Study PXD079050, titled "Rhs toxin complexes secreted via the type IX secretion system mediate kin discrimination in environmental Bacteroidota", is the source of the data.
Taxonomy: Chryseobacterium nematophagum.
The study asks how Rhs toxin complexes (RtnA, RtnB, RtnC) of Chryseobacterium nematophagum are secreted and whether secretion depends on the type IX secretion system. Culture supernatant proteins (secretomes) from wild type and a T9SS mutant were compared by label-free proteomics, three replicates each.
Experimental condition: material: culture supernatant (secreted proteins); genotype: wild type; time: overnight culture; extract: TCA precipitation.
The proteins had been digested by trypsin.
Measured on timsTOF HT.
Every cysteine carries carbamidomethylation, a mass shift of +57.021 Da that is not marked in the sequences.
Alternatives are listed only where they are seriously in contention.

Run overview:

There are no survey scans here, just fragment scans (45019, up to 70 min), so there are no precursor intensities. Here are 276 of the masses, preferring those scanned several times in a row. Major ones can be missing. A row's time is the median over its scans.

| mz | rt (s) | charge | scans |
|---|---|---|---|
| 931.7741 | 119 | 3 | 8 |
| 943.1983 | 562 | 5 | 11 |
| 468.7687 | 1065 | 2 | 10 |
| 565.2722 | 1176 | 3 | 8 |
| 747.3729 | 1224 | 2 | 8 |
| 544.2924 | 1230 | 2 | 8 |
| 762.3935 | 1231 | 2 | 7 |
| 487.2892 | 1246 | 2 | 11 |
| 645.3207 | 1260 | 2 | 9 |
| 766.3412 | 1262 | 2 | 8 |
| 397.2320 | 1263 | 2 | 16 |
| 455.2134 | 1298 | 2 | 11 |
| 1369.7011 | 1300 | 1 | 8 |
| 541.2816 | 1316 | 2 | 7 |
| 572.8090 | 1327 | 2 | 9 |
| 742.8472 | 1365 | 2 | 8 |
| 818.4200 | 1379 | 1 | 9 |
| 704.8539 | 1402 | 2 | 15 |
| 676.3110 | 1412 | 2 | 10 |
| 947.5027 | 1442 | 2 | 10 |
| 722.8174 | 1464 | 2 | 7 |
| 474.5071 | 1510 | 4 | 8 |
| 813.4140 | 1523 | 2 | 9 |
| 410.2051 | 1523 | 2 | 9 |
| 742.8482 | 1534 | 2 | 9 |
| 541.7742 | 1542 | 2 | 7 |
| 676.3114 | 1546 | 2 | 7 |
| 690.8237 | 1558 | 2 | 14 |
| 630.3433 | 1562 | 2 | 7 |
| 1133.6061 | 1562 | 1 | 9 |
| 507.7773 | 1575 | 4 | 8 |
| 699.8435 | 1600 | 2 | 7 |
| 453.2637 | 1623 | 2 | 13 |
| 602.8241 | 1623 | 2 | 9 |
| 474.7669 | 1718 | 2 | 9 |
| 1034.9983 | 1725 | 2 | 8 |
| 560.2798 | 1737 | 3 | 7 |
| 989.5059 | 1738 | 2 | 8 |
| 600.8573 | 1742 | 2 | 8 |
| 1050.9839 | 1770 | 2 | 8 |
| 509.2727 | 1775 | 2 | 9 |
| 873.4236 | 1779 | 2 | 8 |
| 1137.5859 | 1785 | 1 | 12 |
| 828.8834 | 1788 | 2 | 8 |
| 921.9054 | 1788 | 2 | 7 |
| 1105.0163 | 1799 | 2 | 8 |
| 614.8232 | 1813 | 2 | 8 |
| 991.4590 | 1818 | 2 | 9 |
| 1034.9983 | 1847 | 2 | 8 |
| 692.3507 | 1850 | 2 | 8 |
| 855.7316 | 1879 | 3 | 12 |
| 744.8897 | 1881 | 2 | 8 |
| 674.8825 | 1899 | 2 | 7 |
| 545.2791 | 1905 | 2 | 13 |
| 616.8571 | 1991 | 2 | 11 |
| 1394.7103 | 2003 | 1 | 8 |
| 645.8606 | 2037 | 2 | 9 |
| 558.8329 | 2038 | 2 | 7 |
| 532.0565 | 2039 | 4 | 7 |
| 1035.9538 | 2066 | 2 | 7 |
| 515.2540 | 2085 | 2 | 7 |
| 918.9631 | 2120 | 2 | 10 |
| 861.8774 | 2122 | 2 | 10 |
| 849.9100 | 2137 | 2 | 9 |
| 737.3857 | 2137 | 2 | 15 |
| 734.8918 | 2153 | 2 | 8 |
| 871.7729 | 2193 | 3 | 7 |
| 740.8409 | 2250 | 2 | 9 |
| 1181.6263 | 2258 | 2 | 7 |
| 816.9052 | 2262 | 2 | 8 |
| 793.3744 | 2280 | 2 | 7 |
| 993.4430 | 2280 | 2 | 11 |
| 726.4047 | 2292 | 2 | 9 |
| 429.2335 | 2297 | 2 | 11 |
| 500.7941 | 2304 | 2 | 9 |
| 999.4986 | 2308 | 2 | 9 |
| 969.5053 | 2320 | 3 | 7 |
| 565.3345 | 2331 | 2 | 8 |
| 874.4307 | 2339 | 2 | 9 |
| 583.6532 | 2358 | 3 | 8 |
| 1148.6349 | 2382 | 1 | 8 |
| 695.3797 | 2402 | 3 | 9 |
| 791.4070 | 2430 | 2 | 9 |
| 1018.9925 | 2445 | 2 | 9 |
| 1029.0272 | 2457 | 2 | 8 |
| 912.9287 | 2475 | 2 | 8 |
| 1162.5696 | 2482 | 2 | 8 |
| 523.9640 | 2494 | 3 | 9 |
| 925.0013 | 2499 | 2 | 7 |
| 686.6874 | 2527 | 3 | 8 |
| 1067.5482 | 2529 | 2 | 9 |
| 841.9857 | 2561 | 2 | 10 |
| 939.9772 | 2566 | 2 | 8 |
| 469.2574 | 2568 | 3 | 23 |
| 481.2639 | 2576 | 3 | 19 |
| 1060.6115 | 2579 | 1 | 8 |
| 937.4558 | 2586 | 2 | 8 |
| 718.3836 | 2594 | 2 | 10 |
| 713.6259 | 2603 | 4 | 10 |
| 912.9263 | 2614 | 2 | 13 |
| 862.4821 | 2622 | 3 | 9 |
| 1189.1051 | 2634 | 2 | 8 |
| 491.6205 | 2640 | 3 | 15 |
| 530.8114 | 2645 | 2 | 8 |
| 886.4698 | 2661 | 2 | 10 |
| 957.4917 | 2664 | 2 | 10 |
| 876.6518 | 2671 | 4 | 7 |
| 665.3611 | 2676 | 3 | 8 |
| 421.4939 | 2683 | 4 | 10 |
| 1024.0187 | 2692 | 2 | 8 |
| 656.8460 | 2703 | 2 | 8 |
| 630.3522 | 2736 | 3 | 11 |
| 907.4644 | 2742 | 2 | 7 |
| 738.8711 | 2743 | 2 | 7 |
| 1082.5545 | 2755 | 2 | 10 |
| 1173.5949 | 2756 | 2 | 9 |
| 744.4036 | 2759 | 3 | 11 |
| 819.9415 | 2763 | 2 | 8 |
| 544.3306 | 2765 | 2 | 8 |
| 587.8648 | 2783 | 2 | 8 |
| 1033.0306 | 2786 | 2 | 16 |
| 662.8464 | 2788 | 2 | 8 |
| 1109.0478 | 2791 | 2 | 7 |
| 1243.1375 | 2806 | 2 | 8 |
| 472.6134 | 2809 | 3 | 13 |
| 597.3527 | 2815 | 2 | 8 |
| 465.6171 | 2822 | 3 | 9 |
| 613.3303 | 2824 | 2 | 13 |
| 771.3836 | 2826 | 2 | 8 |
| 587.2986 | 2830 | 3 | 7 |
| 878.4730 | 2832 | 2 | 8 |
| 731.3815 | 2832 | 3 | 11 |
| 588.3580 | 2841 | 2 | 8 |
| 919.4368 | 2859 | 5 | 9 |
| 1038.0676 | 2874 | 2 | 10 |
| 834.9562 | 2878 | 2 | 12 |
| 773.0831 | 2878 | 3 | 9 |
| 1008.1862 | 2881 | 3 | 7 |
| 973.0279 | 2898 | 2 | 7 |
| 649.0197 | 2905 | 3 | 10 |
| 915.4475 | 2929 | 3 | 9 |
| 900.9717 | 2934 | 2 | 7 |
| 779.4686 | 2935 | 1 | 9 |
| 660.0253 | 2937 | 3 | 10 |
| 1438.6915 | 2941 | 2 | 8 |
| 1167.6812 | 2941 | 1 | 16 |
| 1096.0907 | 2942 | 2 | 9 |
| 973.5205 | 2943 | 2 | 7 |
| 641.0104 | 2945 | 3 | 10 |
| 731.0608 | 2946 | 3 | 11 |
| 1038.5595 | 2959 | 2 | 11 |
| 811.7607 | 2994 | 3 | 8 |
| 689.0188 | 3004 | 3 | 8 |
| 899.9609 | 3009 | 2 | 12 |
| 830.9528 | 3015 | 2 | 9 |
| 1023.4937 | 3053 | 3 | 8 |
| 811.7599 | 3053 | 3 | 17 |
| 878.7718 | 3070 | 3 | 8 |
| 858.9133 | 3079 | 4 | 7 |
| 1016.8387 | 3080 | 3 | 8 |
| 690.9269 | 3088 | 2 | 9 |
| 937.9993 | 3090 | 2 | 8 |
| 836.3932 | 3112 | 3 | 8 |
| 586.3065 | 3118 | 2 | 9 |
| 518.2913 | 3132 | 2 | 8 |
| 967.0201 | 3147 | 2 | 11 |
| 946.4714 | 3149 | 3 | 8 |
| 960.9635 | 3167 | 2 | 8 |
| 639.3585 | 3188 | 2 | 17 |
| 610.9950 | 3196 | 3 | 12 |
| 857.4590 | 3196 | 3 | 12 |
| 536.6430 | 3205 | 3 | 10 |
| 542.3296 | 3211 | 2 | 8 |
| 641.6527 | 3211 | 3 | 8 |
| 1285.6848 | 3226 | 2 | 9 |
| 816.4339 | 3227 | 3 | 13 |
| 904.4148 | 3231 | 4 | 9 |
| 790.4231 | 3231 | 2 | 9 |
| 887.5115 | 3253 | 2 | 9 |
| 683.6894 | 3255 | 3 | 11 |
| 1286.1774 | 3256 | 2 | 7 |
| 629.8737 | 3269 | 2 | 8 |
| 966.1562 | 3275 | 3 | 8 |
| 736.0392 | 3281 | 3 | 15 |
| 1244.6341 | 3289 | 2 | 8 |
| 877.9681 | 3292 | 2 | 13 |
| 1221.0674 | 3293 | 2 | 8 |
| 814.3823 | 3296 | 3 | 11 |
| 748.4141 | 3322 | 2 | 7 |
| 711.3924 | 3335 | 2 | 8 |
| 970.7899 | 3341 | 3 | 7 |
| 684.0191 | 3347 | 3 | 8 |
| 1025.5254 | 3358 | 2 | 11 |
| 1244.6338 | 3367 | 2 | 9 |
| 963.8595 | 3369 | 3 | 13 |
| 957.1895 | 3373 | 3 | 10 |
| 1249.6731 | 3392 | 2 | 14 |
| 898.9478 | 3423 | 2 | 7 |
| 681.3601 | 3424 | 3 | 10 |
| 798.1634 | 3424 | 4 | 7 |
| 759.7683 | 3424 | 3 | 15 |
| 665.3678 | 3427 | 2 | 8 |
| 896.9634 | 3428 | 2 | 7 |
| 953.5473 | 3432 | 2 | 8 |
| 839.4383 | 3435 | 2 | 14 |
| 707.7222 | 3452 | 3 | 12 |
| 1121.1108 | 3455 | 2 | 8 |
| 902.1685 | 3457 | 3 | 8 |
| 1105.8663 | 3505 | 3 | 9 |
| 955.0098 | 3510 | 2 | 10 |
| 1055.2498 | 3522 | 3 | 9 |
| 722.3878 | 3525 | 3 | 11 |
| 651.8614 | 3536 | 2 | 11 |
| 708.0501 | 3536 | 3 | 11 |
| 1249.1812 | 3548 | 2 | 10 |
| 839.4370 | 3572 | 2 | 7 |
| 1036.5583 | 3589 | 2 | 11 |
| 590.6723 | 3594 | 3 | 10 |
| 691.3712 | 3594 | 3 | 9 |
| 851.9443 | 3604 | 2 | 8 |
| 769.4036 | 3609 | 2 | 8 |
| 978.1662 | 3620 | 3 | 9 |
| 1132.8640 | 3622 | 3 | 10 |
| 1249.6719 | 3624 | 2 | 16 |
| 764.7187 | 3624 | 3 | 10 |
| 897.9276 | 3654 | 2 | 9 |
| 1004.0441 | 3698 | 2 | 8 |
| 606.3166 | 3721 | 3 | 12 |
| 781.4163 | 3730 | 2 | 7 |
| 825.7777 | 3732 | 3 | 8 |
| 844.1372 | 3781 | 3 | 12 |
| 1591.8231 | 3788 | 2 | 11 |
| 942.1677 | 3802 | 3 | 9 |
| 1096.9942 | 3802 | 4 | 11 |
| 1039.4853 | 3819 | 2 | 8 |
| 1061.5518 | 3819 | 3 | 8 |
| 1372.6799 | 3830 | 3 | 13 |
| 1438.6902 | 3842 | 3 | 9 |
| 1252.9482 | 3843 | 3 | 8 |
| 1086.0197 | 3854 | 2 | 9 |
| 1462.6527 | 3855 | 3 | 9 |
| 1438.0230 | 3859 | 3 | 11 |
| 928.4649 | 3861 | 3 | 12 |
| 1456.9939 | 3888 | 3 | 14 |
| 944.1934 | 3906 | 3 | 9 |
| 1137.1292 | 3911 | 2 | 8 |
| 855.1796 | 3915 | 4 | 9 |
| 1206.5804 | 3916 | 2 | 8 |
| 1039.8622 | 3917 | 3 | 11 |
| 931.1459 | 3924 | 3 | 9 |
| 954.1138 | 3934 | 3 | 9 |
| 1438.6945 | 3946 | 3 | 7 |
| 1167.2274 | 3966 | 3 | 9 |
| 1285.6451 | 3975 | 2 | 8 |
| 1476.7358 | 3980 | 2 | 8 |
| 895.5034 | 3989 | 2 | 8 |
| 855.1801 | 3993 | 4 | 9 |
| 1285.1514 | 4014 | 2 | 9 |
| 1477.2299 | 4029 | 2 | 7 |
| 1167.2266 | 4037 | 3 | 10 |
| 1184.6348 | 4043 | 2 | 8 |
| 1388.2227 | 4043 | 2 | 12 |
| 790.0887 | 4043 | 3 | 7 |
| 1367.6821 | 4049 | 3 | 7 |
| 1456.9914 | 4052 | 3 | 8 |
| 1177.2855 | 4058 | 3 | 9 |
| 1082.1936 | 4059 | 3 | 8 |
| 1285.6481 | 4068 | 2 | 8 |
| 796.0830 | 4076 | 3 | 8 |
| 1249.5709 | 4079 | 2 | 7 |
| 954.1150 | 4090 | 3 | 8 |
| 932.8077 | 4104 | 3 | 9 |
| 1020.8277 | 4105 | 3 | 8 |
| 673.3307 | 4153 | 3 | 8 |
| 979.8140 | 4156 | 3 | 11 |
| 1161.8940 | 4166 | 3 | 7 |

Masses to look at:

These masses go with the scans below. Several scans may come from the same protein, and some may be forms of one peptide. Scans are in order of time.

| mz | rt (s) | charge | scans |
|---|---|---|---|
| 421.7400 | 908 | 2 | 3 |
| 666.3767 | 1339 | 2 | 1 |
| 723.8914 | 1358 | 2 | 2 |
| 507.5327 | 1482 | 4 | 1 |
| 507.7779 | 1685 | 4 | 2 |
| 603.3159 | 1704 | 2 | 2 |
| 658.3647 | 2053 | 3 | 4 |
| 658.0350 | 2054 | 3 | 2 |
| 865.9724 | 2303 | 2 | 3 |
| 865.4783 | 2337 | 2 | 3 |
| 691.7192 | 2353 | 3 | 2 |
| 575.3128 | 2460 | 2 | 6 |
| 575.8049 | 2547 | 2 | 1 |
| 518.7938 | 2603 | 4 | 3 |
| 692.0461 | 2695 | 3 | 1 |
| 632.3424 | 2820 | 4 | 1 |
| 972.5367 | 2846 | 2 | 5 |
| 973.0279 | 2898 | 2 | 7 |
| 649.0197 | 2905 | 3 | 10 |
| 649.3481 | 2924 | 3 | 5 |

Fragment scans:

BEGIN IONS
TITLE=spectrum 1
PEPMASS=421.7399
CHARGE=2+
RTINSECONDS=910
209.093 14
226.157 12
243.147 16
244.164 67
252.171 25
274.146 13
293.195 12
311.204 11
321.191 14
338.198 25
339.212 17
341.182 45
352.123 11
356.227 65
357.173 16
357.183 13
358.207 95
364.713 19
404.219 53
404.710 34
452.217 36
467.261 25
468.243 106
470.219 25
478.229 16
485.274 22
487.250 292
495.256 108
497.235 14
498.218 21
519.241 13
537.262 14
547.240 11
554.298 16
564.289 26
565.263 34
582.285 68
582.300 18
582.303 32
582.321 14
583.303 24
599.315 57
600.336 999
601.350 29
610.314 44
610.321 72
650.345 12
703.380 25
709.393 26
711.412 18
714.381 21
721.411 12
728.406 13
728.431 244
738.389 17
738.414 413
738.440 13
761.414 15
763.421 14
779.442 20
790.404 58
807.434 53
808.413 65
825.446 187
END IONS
Ions assigned: y2 = 244.16, y3 = 358.21, y4 = 487.25, y5 = 600.34, y6 = 728.43, y6^2 = 364.71, b2 = 243.15, b3 = 356.23, b4 = 485.27, b5 = 599.32, y2-H2O = 226.16, y3-NH3 = 341.18, y4-NH3 = 470.22, y5-H2O = 582.32, y5-NH3 = 583.30, y6-NH3 = 711.41, b4-H2O = 467.26, b4-NH3 = 468.24, b5-NH3 = 582.29
Best hit: NKIENPK, high
Source protein: T9SS C-terminal target domain-containing protein (D1632_11050, A0A3M7LD22)

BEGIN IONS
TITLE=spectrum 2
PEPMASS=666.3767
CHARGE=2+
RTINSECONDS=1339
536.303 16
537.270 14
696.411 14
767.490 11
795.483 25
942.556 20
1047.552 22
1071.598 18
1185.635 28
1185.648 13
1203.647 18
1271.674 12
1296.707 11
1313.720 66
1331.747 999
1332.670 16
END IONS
Ions assigned: y4 = 537.27, y9 = 1047.55, y10 = 1203.65, b6 = 696.41, b7 = 795.48, b8 = 942.56, b9 = 1071.60, b9^2 = 536.30, b10 = 1185.64, a7 = 767.49, prec = 1331.75
Best hit: KRPTVNVFENK, fairly high
Source protein: T9SS C-terminal target domain-containing protein (D1632_11050, A0A3M7LD22)

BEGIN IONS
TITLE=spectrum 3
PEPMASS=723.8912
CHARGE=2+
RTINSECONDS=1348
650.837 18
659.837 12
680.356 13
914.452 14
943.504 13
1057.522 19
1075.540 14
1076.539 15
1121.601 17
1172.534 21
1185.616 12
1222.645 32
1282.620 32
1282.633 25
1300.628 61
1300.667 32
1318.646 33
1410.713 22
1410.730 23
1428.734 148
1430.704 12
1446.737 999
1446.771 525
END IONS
Ions assigned: -
Best hit: unknown

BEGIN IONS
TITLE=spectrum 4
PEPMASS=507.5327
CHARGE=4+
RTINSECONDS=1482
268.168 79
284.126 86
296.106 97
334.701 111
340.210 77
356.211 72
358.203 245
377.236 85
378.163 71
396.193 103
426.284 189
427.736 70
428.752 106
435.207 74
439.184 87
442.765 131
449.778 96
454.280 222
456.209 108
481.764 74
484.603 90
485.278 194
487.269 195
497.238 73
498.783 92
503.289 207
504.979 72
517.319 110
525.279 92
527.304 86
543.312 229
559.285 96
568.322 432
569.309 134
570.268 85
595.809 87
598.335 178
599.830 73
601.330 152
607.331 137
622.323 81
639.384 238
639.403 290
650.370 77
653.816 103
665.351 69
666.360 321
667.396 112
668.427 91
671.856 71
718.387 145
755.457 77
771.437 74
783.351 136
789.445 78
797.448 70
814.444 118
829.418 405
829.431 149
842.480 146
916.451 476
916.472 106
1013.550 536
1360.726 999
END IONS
Ions assigned: y3 = 358.20, y7 = 842.48, y10^2 = 607.33, y11 = 1360.73, y12^3 = 487.27, y13^3 = 525.28, b4 = 454.28, b5 = 568.32, b6 = 667.40, b7 = 814.44, y6-NH3^2 = 356.21, y10-H2O^2 = 598.34, y11-H2O^2 = 671.86, b6-NH3 = 650.37, a4 = 426.28
Best hit: RPTVNVFENKNKIENPK, fairly high
Source protein: T9SS C-terminal target domain-containing protein (D1632_11050, A0A3M7LD22)

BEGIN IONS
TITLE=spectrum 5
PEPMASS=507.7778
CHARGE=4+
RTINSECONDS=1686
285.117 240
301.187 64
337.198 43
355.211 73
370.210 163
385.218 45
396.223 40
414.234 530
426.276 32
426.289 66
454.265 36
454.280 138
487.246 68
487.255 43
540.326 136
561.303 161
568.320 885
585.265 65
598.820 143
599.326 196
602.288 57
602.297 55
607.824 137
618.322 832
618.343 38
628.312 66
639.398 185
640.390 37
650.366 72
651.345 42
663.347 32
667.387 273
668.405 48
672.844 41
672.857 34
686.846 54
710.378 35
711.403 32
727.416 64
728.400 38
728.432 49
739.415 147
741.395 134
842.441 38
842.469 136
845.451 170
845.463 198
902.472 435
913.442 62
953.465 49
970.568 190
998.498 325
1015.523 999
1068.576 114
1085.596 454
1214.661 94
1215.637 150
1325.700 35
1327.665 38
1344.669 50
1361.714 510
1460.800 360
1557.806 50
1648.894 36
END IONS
Against scan 4, the neutral mass is about 0.98 Da heavier. Shared peaks include that scan's b4, b5, b6 and y7. Shifted by that mass, divided by the ion's charge: that scan's y10^2 to 607.82, y11 to 1361.71.
Ions assigned: y4 = 487.26, y6 = 728.43, y7 = 842.47, y8 = 970.57, y9 = 1085.60, y10 = 1214.66, y10^2 = 607.82, y11 = 1361.71, y12 = 1460.80, b3 = 355.21, b4 = 454.28, b5 = 568.32, b6 = 667.39, y6-NH3 = 711.40, y9-NH3 = 1068.58, y10-H2O^2 = 598.82, y11-NH3 = 1344.67, y11-NH3^2 = 672.84, y13-NH3 = 1557.81, b3-H2O = 337.20, b6-NH3 = 650.37, a5 = 540.33, a6 = 639.40, int(TVNV) = 414.23, y10-H2O^2+i = 599.33
Best hit: RPTVNVFEN(+0.98)KNKIENPK, fairly high
Source protein: T9SS C-terminal target domain-containing protein (D1632_11050, A0A3M7LD22)

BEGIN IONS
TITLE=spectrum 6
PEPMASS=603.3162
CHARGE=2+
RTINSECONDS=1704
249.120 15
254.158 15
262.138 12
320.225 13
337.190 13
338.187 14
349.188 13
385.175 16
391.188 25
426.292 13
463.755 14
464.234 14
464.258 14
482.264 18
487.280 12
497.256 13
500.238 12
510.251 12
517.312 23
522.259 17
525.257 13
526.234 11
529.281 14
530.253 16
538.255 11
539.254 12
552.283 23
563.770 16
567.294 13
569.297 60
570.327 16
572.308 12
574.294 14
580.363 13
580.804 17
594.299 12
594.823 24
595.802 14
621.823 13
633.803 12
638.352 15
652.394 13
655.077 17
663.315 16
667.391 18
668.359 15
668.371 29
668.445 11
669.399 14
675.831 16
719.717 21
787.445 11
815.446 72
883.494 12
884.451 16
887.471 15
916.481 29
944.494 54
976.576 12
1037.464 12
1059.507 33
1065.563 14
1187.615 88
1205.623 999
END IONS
Ions assigned: y2 = 262.14, y3 = 391.19, y4 = 538.26, y9^2 = 525.26, b2 = 254.16, b5 = 569.30, b6 = 668.37, b7 = 815.45, b8 = 944.49, b9 = 1059.51, b9^2 = 530.25, b3-NH3 = 338.19, b5-NH3 = 552.28, b8-NH3^2 = 464.23, a7 = 787.45, a8 = 916.48, prec-H2O^2 = 594.30
Best hit: RPTVN(+0.98)VFEN(+0.98)K, fairly high
Source protein: T9SS C-terminal target domain-containing protein (D1632_11050, A0A3M7LD22)

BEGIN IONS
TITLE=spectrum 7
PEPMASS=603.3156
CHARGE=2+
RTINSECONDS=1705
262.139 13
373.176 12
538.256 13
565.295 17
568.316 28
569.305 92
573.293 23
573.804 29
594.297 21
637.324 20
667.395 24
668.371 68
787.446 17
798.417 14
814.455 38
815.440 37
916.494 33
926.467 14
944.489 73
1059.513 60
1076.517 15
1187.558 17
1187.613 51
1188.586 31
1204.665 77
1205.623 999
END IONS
The same precursor as scan 6 and at about the same time. Shared peaks include scan 6's b5, b6, b7, b8, b9, y2 and y4.
Ions assigned: y2 = 262.14, y4 = 538.26, y5 = 637.32, b5 = 569.31, b6 = 668.37, b7 = 815.44, b8 = 944.49, b9 = 1059.51, y3-H2O = 373.18, b7-NH3 = 798.42, b8-H2O = 926.47, a7 = 787.45, a8 = 916.49, prec-H2O^2 = 594.30, prec = 1205.62
Best hit: RPTVN(+0.98)VFEN(+0.98)K, fairly high
Source protein: T9SS C-terminal target domain-containing protein (D1632_11050, A0A3M7LD22)

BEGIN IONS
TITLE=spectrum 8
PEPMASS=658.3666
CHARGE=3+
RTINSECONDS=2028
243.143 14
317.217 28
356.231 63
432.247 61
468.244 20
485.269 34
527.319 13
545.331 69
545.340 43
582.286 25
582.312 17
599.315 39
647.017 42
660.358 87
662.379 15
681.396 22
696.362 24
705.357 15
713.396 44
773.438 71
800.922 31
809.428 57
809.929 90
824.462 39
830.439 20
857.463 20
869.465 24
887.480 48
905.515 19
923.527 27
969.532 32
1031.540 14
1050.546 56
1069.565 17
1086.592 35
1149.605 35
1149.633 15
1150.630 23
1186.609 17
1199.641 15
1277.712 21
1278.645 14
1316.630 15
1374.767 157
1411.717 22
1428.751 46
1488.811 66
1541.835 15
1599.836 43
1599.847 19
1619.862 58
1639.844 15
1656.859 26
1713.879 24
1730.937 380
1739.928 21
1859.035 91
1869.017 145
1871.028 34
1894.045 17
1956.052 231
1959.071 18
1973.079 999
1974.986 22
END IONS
Against scan 1, the neutral mass is about 1130.61 Da heavier. Shared peaks include that scan's b2, b3, b4 and b5. Shifted by that mass: scan 1's y2 to 1374.77 (y12 here), y3 to 1488.81 (y13 here), y5 to 1730.94 (y15 here), y6 to 1859.04 (y16 here).
Ions assigned: y3 = 317.22, y4 = 432.25, y5 = 545.33, y6 = 660.36, y7 = 773.44, y8 = 887.48, y9 = 1050.55, y10 = 1149.61, y11 = 1277.71, y12 = 1374.77, y13 = 1488.81, y14^2 = 809.43, y15 = 1730.94, y16 = 1859.04, b2 = 243.14, b3 = 356.23, b4 = 485.27, b5 = 599.32, b6 = 696.36, b7 = 824.46, b8 = 923.53, b9 = 1086.59, b12 = 1428.75, b13 = 1541.84, b14 = 1656.86, b15 = 1713.88, y8-H2O = 869.47, y14-H2O = 1599.84, y14-NH3^2 = 800.92, y15-NH3^2 = 857.46, b4-NH3 = 468.24, b5-NH3 = 582.29, b8-H2O = 905.52, b9-NH3 = 1069.57, b12-NH3 = 1411.72, b14-NH3 = 1639.84, prec = 1973.08, y14^2+i = 809.93
Best hit: NKIENPKVYNLDIN(+0.98)GLK, high
Source protein: T9SS C-terminal target domain-containing protein (D1632_11050, A0A3M7LD22)

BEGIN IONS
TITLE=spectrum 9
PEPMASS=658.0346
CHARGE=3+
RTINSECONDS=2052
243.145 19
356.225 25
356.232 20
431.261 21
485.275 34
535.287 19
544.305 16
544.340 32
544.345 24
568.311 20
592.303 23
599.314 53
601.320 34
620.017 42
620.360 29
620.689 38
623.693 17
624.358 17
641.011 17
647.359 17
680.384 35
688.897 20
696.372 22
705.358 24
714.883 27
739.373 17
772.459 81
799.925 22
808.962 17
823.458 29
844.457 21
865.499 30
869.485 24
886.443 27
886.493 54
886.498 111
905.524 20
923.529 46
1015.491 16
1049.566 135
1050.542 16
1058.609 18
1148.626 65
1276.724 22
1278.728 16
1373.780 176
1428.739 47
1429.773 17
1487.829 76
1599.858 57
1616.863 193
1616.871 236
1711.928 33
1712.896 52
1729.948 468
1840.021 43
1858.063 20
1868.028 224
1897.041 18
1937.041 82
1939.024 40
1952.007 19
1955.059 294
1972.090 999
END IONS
Against scan 8, this peptide measures about 1.00 Da lighter. Shared peaks include scan 8's b2, b3, b4, b5, b6, b8 and b12. Shifted by that mass: that scan's b15 to 1712.90, y4 to 431.26, y5 to 544.35, y7 to 772.46, y8 to 886.50.
Ions assigned: y4 = 431.26, y5 = 544.35, y7 = 772.46, y8 = 886.50, y9 = 1049.57, y10 = 1148.63, y11 = 1276.72, y12 = 1373.78, y13 = 1487.83, y14 = 1616.86, y15 = 1729.95, y16 = 1858.06, y16^3 = 620.02, b2 = 243.15, b3 = 356.23, b4 = 485.28, b5 = 599.31, b6 = 696.37, b8 = 923.53, b12 = 1428.74, b12^2 = 714.88, b15 = 1712.90, y8-NH3 = 869.49, y14-NH3 = 1599.86, y14-H2O^2 = 799.93, y15-H2O = 1711.93, y16-H2O = 1840.02, b8-H2O = 905.52, b9-NH3^2 = 535.29, b10-NH3^2 = 592.30, prec = 1972.09
Best hit: NKIENPKVYNLDINGLK, high
Source protein: T9SS C-terminal target domain-containing protein (D1632_11050, A0A3M7LD22)

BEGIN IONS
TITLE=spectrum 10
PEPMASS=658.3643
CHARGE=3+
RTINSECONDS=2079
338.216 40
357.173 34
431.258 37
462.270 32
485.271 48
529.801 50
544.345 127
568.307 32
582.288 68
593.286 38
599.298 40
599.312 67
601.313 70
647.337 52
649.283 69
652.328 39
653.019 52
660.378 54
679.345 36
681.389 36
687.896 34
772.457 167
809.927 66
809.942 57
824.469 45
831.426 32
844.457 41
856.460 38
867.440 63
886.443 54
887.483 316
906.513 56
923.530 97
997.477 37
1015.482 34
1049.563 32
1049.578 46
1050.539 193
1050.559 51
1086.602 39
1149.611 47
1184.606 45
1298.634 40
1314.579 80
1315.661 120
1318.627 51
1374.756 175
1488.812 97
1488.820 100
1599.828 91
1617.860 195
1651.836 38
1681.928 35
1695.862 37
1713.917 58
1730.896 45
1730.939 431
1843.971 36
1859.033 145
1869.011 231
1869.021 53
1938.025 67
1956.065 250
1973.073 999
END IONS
The same precursor as scan 8. A modification may sit on another residue here, which would move the fragments between the two sites. Recurring here: scan 8's b9, y8, y9, y10, y12, y13, y15 and y16.
Ions assigned: y4 = 431.26, y5 = 544.35, y7 = 772.46, y8 = 887.48, y9 = 1050.54, y10 = 1149.61, y12 = 1374.76, y12^2 = 687.90, y13 = 1488.81, y14 = 1617.86, y15 = 1730.94, y16 = 1859.03, b4 = 485.27, b5 = 599.31, b7 = 824.47, b8 = 923.53, b8^2 = 462.27, b9 = 1086.60, b10^2 = 601.31, y14-H2O = 1599.83, y15-NH3 = 1713.92, b3-H2O = 338.22, b5-NH3 = 582.29, b6-NH3 = 679.35, b8-NH3 = 906.51, b10-NH3 = 1184.61, b15-H2O = 1695.86, prec = 1973.07
Best hit: NKIENPKVYN(+0.98)LDINGLK, high
Source protein: T9SS C-terminal target domain-containing protein (D1632_11050, A0A3M7LD22)

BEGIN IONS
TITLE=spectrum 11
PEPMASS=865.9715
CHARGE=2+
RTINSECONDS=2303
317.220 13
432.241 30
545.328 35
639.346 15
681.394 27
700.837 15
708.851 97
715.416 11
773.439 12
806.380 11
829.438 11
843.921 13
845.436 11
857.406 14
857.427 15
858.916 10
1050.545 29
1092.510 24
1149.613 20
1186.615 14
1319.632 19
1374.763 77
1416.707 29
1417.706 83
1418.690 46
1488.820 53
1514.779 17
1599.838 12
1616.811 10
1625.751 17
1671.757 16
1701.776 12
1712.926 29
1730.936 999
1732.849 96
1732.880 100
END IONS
Relative to scan 10, the neutral mass is about 242.14 Da lighter. Recurring here: scan 10's y9, y10, y12 and y13. Moved by the same mass: that scan's b8 to 681.39 (b6 here).
Ions assigned: y3 = 317.22, y4 = 432.24, y5 = 545.33, y7 = 773.44, y9 = 1050.55, y10 = 1149.61, y11^2 = 639.35, y12 = 1374.76, y13 = 1488.82, b6 = 681.39, b10 = 1186.62, y14-H2O = 1599.84, prec = 1730.94
Best hit: IENPKVYNLDIN(+0.98)GLK, high
Source protein: T9SS C-terminal target domain-containing protein (D1632_11050, A0A3M7LD22)

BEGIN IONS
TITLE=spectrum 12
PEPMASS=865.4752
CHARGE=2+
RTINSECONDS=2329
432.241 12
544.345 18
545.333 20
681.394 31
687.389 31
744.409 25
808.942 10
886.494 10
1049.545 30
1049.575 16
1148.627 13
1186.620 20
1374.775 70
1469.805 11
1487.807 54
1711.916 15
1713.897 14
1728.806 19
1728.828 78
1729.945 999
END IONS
Against scan 11, the neutral mass is about 0.99 Da lighter. The peaks in common include scan 11's b6 and b10. Shifted by that mass: scan 11's y5 to 544.35, y9 to 1049.58, y10 to 1148.63, y13 to 1487.81.
Ions assigned: y5 = 544.35, y8 = 886.49, y9 = 1049.58, y10 = 1148.63, y12^2 = 687.39, y13 = 1487.81, y13^2 = 744.41, y14^2 = 808.94, b6 = 681.39, b10 = 1186.62, y13-H2O = 1469.81, prec = 1729.95
Best hit: IENPKVYNLDINGLK, high
Source protein: T9SS C-terminal target domain-containing protein (D1632_11050, A0A3M7LD22)

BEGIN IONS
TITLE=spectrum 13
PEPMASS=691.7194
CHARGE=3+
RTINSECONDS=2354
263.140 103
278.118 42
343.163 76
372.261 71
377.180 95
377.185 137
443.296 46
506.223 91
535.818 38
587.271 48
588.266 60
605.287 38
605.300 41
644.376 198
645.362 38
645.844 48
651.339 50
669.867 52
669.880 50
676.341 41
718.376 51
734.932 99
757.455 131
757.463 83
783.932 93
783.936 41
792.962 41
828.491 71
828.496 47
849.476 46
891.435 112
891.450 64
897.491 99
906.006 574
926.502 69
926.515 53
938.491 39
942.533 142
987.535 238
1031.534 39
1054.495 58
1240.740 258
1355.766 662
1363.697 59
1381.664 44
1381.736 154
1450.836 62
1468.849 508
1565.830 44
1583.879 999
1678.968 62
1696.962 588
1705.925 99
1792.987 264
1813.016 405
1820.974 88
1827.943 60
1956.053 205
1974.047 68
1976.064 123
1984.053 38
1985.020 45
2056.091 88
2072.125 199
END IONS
Ions assigned: y3 = 372.26, y4 = 443.30, y6 = 644.38, y7 = 757.46, y8 = 828.50, y9 = 942.53, y10^2 = 535.82, y12 = 1240.74, y13 = 1355.77, y14 = 1468.85, y14^2 = 734.93, y15 = 1583.88, y16 = 1696.96, y17^2 = 906.01, y18 = 1974.05, y18^2 = 987.54, b2 = 263.14, b3 = 377.18, b5 = 605.29, b6 = 718.38, y13-NH3^2 = 669.87, y14-H2O = 1450.84, y15-NH3^2 = 783.93, y16-H2O = 1678.97, y17-H2O = 1792.99, y17-NH3^2 = 897.49, y18-H2O = 1956.05, b5-NH3 = 588.27, b17-NH3^2 = 891.45, int(NLD) = 343.16, int(YNLD) = 506.22
Best hit: VYNLDIN(+0.98)GLKNALSNAPKK, high
Source protein: T9SS C-terminal target domain-containing protein (D1632_11050, A0A3M7LD22)

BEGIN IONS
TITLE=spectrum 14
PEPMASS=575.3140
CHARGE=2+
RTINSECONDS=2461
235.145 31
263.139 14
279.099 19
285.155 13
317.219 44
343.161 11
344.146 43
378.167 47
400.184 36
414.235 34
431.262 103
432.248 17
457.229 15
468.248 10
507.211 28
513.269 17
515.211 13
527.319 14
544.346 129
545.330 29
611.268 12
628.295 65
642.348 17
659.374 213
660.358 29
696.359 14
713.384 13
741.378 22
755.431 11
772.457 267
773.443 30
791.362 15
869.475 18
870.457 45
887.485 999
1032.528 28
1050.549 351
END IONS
Compared with scan 10, this peptide measures about 823.46 Da lighter. Shared peaks include that scan's y4, y5, y7, y8 and y9. Shifted by that mass: scan 10's b9 to 263.14 (b2 here).
Ions assigned: y3 = 317.22, y4 = 431.26, y5 = 544.35, y6 = 659.37, y7 = 772.46, y8 = 887.49, y9 = 1050.55, b2 = 263.14, b3 = 378.17, y4-NH3 = 414.24, y5-NH3 = 527.32, y6-NH3 = 642.35, y7-NH3 = 755.43, y8-H2O = 869.48, y8-NH3 = 870.46, a2 = 235.15, int(YN(+0.98)) = 279.10, int(ING) = 285.16, int(DIN) = 343.16, int(N(+0.98)LD) = 344.15, int(DING) = 400.18, int(N(+0.98)LDI) = 457.23, int(YN(+0.98)LD) = 507.21
Best hit: VYN(+0.98)LDINGLK, high
Source protein: T9SS C-terminal target domain-containing protein (D1632_11050, A0A3M7LD22)

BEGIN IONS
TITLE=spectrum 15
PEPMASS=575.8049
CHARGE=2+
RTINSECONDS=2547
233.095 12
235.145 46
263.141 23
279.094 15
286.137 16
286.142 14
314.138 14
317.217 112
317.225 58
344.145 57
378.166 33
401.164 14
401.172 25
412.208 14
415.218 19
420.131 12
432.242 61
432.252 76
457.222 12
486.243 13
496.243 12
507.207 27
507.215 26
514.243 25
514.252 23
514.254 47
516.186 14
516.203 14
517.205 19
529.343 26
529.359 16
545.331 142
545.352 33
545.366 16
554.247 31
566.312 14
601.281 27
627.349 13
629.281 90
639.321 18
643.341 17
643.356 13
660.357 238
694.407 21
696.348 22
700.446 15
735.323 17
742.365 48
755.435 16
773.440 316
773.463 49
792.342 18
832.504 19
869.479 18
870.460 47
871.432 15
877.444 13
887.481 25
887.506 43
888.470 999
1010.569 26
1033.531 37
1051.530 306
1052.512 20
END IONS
Relative to scan 14, the neutral mass is about 0.98 Da heavier. The peaks in common include scan 14's b2, b3 and y3. Shifted by that mass: that scan's y4 to 432.24, y5 to 545.33, y6 to 660.36, y7 to 773.44, y8 to 888.47.
Ions assigned: y3 = 317.22, y4 = 432.24, y5 = 545.33, y6 = 660.36, y7 = 773.44, y8 = 888.47, y9 = 1051.53, b2 = 263.14, b3 = 378.17, y4-NH3 = 415.22, y6-NH3 = 643.34, y7-H2O = 755.44, y8-H2O = 870.46, y8-NH3 = 871.43, y9-H2O = 1033.53, a2 = 235.15, int(IN(+0.98)G) = 286.14, int(N(+0.98)LD) = 344.15, int(DIN(+0.98)G) = 401.16, int(YN(+0.98)LD) = 507.21
Best hit: VYN(+0.98)LDIN(+0.98)GLK, high
Source protein: T9SS C-terminal target domain-containing protein (D1632_11050, A0A3M7LD22)

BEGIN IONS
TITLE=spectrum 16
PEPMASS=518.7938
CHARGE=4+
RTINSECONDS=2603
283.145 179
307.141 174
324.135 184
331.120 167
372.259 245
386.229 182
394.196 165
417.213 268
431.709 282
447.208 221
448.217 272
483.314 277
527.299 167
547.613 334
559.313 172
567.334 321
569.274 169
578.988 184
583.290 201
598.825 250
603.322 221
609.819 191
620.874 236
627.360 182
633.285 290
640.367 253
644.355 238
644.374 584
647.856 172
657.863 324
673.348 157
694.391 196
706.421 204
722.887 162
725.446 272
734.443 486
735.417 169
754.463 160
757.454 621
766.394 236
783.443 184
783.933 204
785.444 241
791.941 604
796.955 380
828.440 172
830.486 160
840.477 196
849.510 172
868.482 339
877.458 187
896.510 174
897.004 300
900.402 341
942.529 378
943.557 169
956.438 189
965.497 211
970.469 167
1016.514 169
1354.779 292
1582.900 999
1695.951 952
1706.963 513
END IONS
Relative to scan 13, the neutral mass is about 0.99 Da lighter. Shared peaks include that scan's y3, y6, y7 and y9. Moved by the same mass, divided by the ion's charge: that scan's y13 to 1354.78, y14^2 to 734.44, y15 to 1582.90, y16 to 1695.95.
Ions assigned: y3 = 372.26, y6 = 644.37, y7 = 757.45, y9 = 942.53, y12^2 = 620.87, y13 = 1354.78, y14^2 = 734.44, y15 = 1582.90, y15^2 = 791.94, y16 = 1695.95, y10-NH3^2 = 527.30, y15-NH3^2 = 783.44, y17-H2O^2 = 896.51, y17-NH3^2 = 897.00
Best hit: VYNLDINGLKNALSNAPKK, high
Source protein: T9SS C-terminal target domain-containing protein (D1632_11050, A0A3M7LD22)

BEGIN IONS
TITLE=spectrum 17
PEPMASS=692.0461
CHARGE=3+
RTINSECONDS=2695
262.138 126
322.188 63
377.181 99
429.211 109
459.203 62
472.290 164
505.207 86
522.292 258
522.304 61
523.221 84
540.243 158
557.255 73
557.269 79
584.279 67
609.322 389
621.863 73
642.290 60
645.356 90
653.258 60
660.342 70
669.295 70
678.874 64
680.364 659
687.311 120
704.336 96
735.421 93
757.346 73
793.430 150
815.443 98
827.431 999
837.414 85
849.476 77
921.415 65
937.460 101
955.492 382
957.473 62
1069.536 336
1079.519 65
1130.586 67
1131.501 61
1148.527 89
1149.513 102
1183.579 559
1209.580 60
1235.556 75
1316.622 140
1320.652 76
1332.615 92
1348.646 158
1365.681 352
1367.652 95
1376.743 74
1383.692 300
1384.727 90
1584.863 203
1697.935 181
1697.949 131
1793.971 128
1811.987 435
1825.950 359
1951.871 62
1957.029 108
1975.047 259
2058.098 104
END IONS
Ions assigned: y6 = 645.36, y13^2 = 678.87, y14^2 = 735.42, y15 = 1584.86, y16 = 1697.95, y16^2 = 849.48, y17 = 1811.99, y18 = 1975.05, b3 = 377.18, y17-H2O = 1793.97, y18-H2O = 1957.03
Best hit: VYNLDIN(+0.98)GLKNALSN(+0.98)APKK, very low; or VYNLDINGLKN(+0.98)ALSN(+0.98)APKK, very low
These differ only in where the modification sits.
Source protein: T9SS C-terminal target domain-containing protein (D1632_11050, A0A3M7LD22), if the peptide is right

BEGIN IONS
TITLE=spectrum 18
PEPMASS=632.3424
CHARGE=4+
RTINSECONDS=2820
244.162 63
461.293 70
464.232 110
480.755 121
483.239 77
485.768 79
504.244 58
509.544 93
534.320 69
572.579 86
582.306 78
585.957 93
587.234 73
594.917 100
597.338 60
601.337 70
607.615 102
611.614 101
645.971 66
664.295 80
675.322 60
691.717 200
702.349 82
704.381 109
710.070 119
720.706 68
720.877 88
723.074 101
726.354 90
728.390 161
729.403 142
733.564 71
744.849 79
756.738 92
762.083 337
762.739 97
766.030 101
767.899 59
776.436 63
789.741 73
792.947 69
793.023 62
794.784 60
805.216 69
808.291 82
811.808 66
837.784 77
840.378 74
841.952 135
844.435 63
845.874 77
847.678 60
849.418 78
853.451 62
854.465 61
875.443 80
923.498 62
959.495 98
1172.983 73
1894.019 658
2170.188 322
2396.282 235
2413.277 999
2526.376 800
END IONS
Ions assigned: -
Best hit: unidentified

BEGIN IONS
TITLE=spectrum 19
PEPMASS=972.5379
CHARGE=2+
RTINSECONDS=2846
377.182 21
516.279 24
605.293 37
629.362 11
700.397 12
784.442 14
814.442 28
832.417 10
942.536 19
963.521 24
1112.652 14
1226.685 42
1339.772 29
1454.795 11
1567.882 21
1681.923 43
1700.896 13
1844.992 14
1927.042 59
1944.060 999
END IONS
Compared with scan 16, this peptide measures about 128.08 Da lighter. Moved by the same mass: that scan's y6 to 516.28 (y5 here), y7 to 629.36 (y6 here), y9 to 814.44 (y8 here), y13 to 1226.69 (y12 here), y15 to 1454.80 (y14 here).
Ions assigned: y5 = 516.28, y6 = 629.36, y7 = 700.40, y8 = 814.44, y9 = 942.54, y11 = 1112.65, y12 = 1226.69, y13 = 1339.77, y14 = 1454.80, y15 = 1567.88, y15^2 = 784.44, y16 = 1681.92, y17 = 1844.99, b3 = 377.18, b5 = 605.29, b7 = 832.42, b16 = 1700.90, prec-H2O^2 = 963.52, prec = 1944.06
Best hit: VYNLDINGLKNALSNAPK, high
Source protein: T9SS C-terminal target domain-containing protein (D1632_11050, A0A3M7LD22)

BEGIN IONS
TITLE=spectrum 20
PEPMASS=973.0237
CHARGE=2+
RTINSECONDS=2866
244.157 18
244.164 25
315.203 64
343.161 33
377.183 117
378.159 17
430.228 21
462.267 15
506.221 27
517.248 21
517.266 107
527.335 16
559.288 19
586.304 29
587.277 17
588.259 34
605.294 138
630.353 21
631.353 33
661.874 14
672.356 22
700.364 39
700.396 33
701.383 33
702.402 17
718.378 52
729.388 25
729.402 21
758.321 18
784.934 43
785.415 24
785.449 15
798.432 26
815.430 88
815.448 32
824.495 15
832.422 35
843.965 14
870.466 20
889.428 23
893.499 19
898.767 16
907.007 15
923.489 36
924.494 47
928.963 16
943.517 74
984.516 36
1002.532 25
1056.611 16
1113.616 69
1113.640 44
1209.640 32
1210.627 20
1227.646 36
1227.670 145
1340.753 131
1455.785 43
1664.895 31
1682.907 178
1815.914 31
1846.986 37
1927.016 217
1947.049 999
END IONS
Against scan 19, this peptide measures about 0.97 Da heavier. Shared peaks include scan 19's b3, b5 and b7. Moved by the same mass: scan 19's y7 to 701.38, y8 to 815.43, y9 to 943.52, y11 to 1113.62, y12 to 1227.67.
Ions assigned: y2 = 244.16, y3 = 315.20, y4 = 430.23, y5 = 517.27, y6 = 630.35, y7 = 701.38, y8 = 815.43, y9 = 943.52, y10 = 1056.61, y11 = 1113.62, y12 = 1227.67, y13 = 1340.75, y14 = 1455.79, y15^2 = 784.93, y16 = 1682.91, y17^2 = 923.49, b3 = 377.18, b5 = 605.29, b6 = 718.38, b7 = 832.42, b8 = 889.43, b9 = 1002.53, y12-H2O = 1209.64, y12-NH3 = 1210.63, y13-H2O^2 = 661.87, y16-H2O = 1664.90, b5-H2O = 587.28, b5-NH3 = 588.26, b6-H2O = 700.36, b9-H2O = 984.52, b11-NH3 = 1227.65, int(NLD) = 343.16
Best hit: VYNLDINGLKNALSN(+0.98)APK, high
Source protein: T9SS C-terminal target domain-containing protein (D1632_11050, A0A3M7LD22)

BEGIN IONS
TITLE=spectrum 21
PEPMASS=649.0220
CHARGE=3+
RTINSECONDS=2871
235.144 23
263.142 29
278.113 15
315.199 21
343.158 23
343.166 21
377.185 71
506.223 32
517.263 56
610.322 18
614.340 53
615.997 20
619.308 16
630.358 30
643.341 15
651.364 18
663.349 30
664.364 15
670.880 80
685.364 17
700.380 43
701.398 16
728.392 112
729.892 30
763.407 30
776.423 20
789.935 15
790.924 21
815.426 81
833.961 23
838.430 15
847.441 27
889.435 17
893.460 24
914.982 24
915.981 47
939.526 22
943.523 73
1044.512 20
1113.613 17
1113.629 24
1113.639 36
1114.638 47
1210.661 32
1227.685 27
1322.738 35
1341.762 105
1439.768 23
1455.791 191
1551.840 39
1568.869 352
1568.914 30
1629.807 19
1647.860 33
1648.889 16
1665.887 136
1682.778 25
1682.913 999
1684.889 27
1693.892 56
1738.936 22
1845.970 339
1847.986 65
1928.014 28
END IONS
Same neutral mass as scan 20, in a different charge state and at about the same time. Shared peaks include scan 20's y3, y5, y8, y9, y11, y12, y14 and y16.
Ions assigned: y3 = 315.20, y5 = 517.26, y8 = 815.43, y9 = 943.52, y11 = 1113.63, y12 = 1227.69, y12^2 = 614.34, y13^2 = 670.88, y14 = 1455.79, y14^2 = 728.39, y15 = 1568.87, y16 = 1682.91, y17 = 1845.97, y17^3 = 616.00, b2 = 263.14, b3 = 377.19, b8 = 889.44, y12-NH3 = 1210.66, y13-H2O = 1322.74, y15-NH3 = 1551.84, y15-NH3^2 = 776.42, y16-NH3 = 1665.89, y17-NH3^2 = 914.98, b6-H2O = 700.38, b10-NH3 = 1113.61, a2 = 235.14, prec-NH3^3 = 643.34, int(YN) = 278.11, int(YNLD) = 506.22
Best hit: VYNLDINGLKNALSN(+0.98)APK, fairly high
Source protein: T9SS C-terminal target domain-containing protein (D1632_11050, A0A3M7LD22)

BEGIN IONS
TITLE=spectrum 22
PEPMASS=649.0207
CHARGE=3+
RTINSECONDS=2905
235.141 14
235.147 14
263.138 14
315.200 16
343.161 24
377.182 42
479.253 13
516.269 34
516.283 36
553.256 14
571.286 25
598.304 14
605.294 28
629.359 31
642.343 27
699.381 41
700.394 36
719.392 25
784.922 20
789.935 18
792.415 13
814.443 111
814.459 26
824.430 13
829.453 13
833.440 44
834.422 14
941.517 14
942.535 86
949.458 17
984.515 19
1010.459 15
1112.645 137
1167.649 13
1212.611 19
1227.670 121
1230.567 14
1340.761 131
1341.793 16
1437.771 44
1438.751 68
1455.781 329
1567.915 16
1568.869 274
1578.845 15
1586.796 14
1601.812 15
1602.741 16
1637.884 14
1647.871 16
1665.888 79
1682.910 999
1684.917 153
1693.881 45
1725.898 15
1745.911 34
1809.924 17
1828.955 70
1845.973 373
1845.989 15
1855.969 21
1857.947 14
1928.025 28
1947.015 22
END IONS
The same precursor as scan 21. A modification may sit on another residue here, which would move the fragments between the two sites. Recurring here: scan 21's b2, b3, y3, y12, y14, y15, y16 and y17.
Ions assigned: y3 = 315.20, y5 = 516.28, y6 = 629.36, y7 = 700.39, y8 = 814.44, y9 = 942.54, y11 = 1112.65, y12 = 1227.67, y13 = 1340.76, y14 = 1455.78, y15 = 1568.87, y16 = 1682.91, y17 = 1845.97, b2 = 263.14, b3 = 377.18, b5 = 605.29, y14-H2O = 1437.77, y14-NH3 = 1438.75, y14-H2O^2 = 719.39, y16-NH3 = 1665.89, y16-NH3^2 = 833.44, y17-NH3 = 1828.96, a2 = 235.14, int(NLD) = 343.16
Best hit: VYNLDIN(+0.98)GLKNALSNAPK, high
Source protein: T9SS C-terminal target domain-containing protein (D1632_11050, A0A3M7LD22)

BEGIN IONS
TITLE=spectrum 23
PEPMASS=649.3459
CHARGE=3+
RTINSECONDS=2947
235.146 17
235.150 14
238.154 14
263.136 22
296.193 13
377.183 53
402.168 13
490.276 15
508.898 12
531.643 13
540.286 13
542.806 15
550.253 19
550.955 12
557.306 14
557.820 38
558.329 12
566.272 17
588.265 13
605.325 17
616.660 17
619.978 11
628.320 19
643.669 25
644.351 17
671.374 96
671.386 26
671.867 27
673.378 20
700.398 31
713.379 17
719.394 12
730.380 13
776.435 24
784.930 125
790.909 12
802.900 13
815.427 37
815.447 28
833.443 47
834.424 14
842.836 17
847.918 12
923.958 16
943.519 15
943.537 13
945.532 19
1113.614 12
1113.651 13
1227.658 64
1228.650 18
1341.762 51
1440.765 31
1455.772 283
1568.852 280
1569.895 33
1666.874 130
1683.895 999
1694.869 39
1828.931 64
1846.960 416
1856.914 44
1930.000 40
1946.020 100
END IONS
Ions assigned: y7 = 700.40, y8 = 815.43, y9 = 943.52, y11 = 1113.61, y12 = 1227.66, y14 = 1455.77, y15 = 1568.85, y15^2 = 784.93, b2 = 263.14, b3 = 377.18, y12-H2O^2 = 605.33, y14-H2O^2 = 719.39, y15-NH3^2 = 776.44, y16-NH3^2 = 833.44, y17-NH3 = 1828.93, b5-NH3 = 588.27, b10-NH3^2 = 557.31, b16-H2O = 1683.90, a2 = 235.15
Best hit: VYNLDINGLKN(+0.98)ALSNAPK with an M+1 precursor, low; or VYNLDIN(+0.98)GLKN(+0.98)ALSNAPK, very low; or VYN(+0.98)LDINGLKN(+0.98)ALSNAPK, very low
Source protein: T9SS C-terminal target domain-containing protein (D1632_11050, A0A3M7LD22)

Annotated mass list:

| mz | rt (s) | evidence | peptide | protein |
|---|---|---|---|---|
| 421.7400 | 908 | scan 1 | NKIENPK | T9SS C-terminal target domain-containing protein (A0A3M7LD22) |
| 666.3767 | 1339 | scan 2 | KRPTVNVFENK | T9SS C-terminal target domain-containing protein (A0A3M7LD22) |
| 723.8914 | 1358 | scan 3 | unassigned | - |
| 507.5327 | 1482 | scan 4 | RPTVNVFENKNKIENPK | T9SS C-terminal target domain-containing protein (A0A3M7LD22) |
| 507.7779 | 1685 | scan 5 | RPTVNVFEN(+0.98)KNKIENPK | T9SS C-terminal target domain-containing protein (A0A3M7LD22) |
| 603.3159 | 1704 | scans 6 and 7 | RPTVN(+0.98)VFEN(+0.98)K | T9SS C-terminal target domain-containing protein (A0A3M7LD22) |
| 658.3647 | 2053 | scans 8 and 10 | NKIENPKVYN(+0.98)LDINGLK | T9SS C-terminal target domain-containing protein (A0A3M7LD22) |
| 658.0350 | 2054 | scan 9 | NKIENPKVYNLDINGLK | T9SS C-terminal target domain-containing protein (A0A3M7LD22) |
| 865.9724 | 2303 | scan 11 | IENPKVYNLDIN(+0.98)GLK | T9SS C-terminal target domain-containing protein (A0A3M7LD22) |
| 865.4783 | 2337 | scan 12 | IENPKVYNLDINGLK | T9SS C-terminal target domain-containing protein (A0A3M7LD22) |
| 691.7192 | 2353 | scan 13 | VYNLDIN(+0.98)GLKNALSNAPKK | T9SS C-terminal target domain-containing protein (A0A3M7LD22) |
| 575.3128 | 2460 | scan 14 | VYN(+0.98)LDINGLK | T9SS C-terminal target domain-containing protein (A0A3M7LD22) |
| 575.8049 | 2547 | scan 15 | VYN(+0.98)LDIN(+0.98)GLK | T9SS C-terminal target domain-containing protein (A0A3M7LD22) |
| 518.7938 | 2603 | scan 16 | VYNLDINGLKNALSNAPKK | T9SS C-terminal target domain-containing protein (A0A3M7LD22) |
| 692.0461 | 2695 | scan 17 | VYNLDIN(+0.98)GLKNALSN(+0.98)APKK (only a guess) | T9SS C-terminal target domain-containing protein (A0A3M7LD22), if the peptide is right |
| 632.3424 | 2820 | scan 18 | unassigned | - |
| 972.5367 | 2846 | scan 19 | VYNLDINGLKNALSNAPK | T9SS C-terminal target domain-containing protein (A0A3M7LD22) |
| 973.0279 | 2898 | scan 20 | VYNLDINGLKNALSN(+0.98)APK | T9SS C-terminal target domain-containing protein (A0A3M7LD22) |
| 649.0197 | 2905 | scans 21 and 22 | VYNLDIN(+0.98)GLKNALSNAPK | T9SS C-terminal target domain-containing protein (A0A3M7LD22) |
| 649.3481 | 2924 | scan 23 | VYNLDINGLKN(+0.98)ALSNAPK with an M+1 precursor (modification uncertain) | T9SS C-terminal target domain-containing protein (A0A3M7LD22) |

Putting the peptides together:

- Scans 1, 2, 4, 5, 6, 7, 8, 9, 10, 11, 12, 13, 14, 15, 16, 19, 20, 21, 22 and 23: 9 peptides of T9SS C-terminal target domain-containing protein (D1632_11050, A0A3M7LD22). These scans cover residues 30-66 of its 975 residues. Scan 17 may belong here too.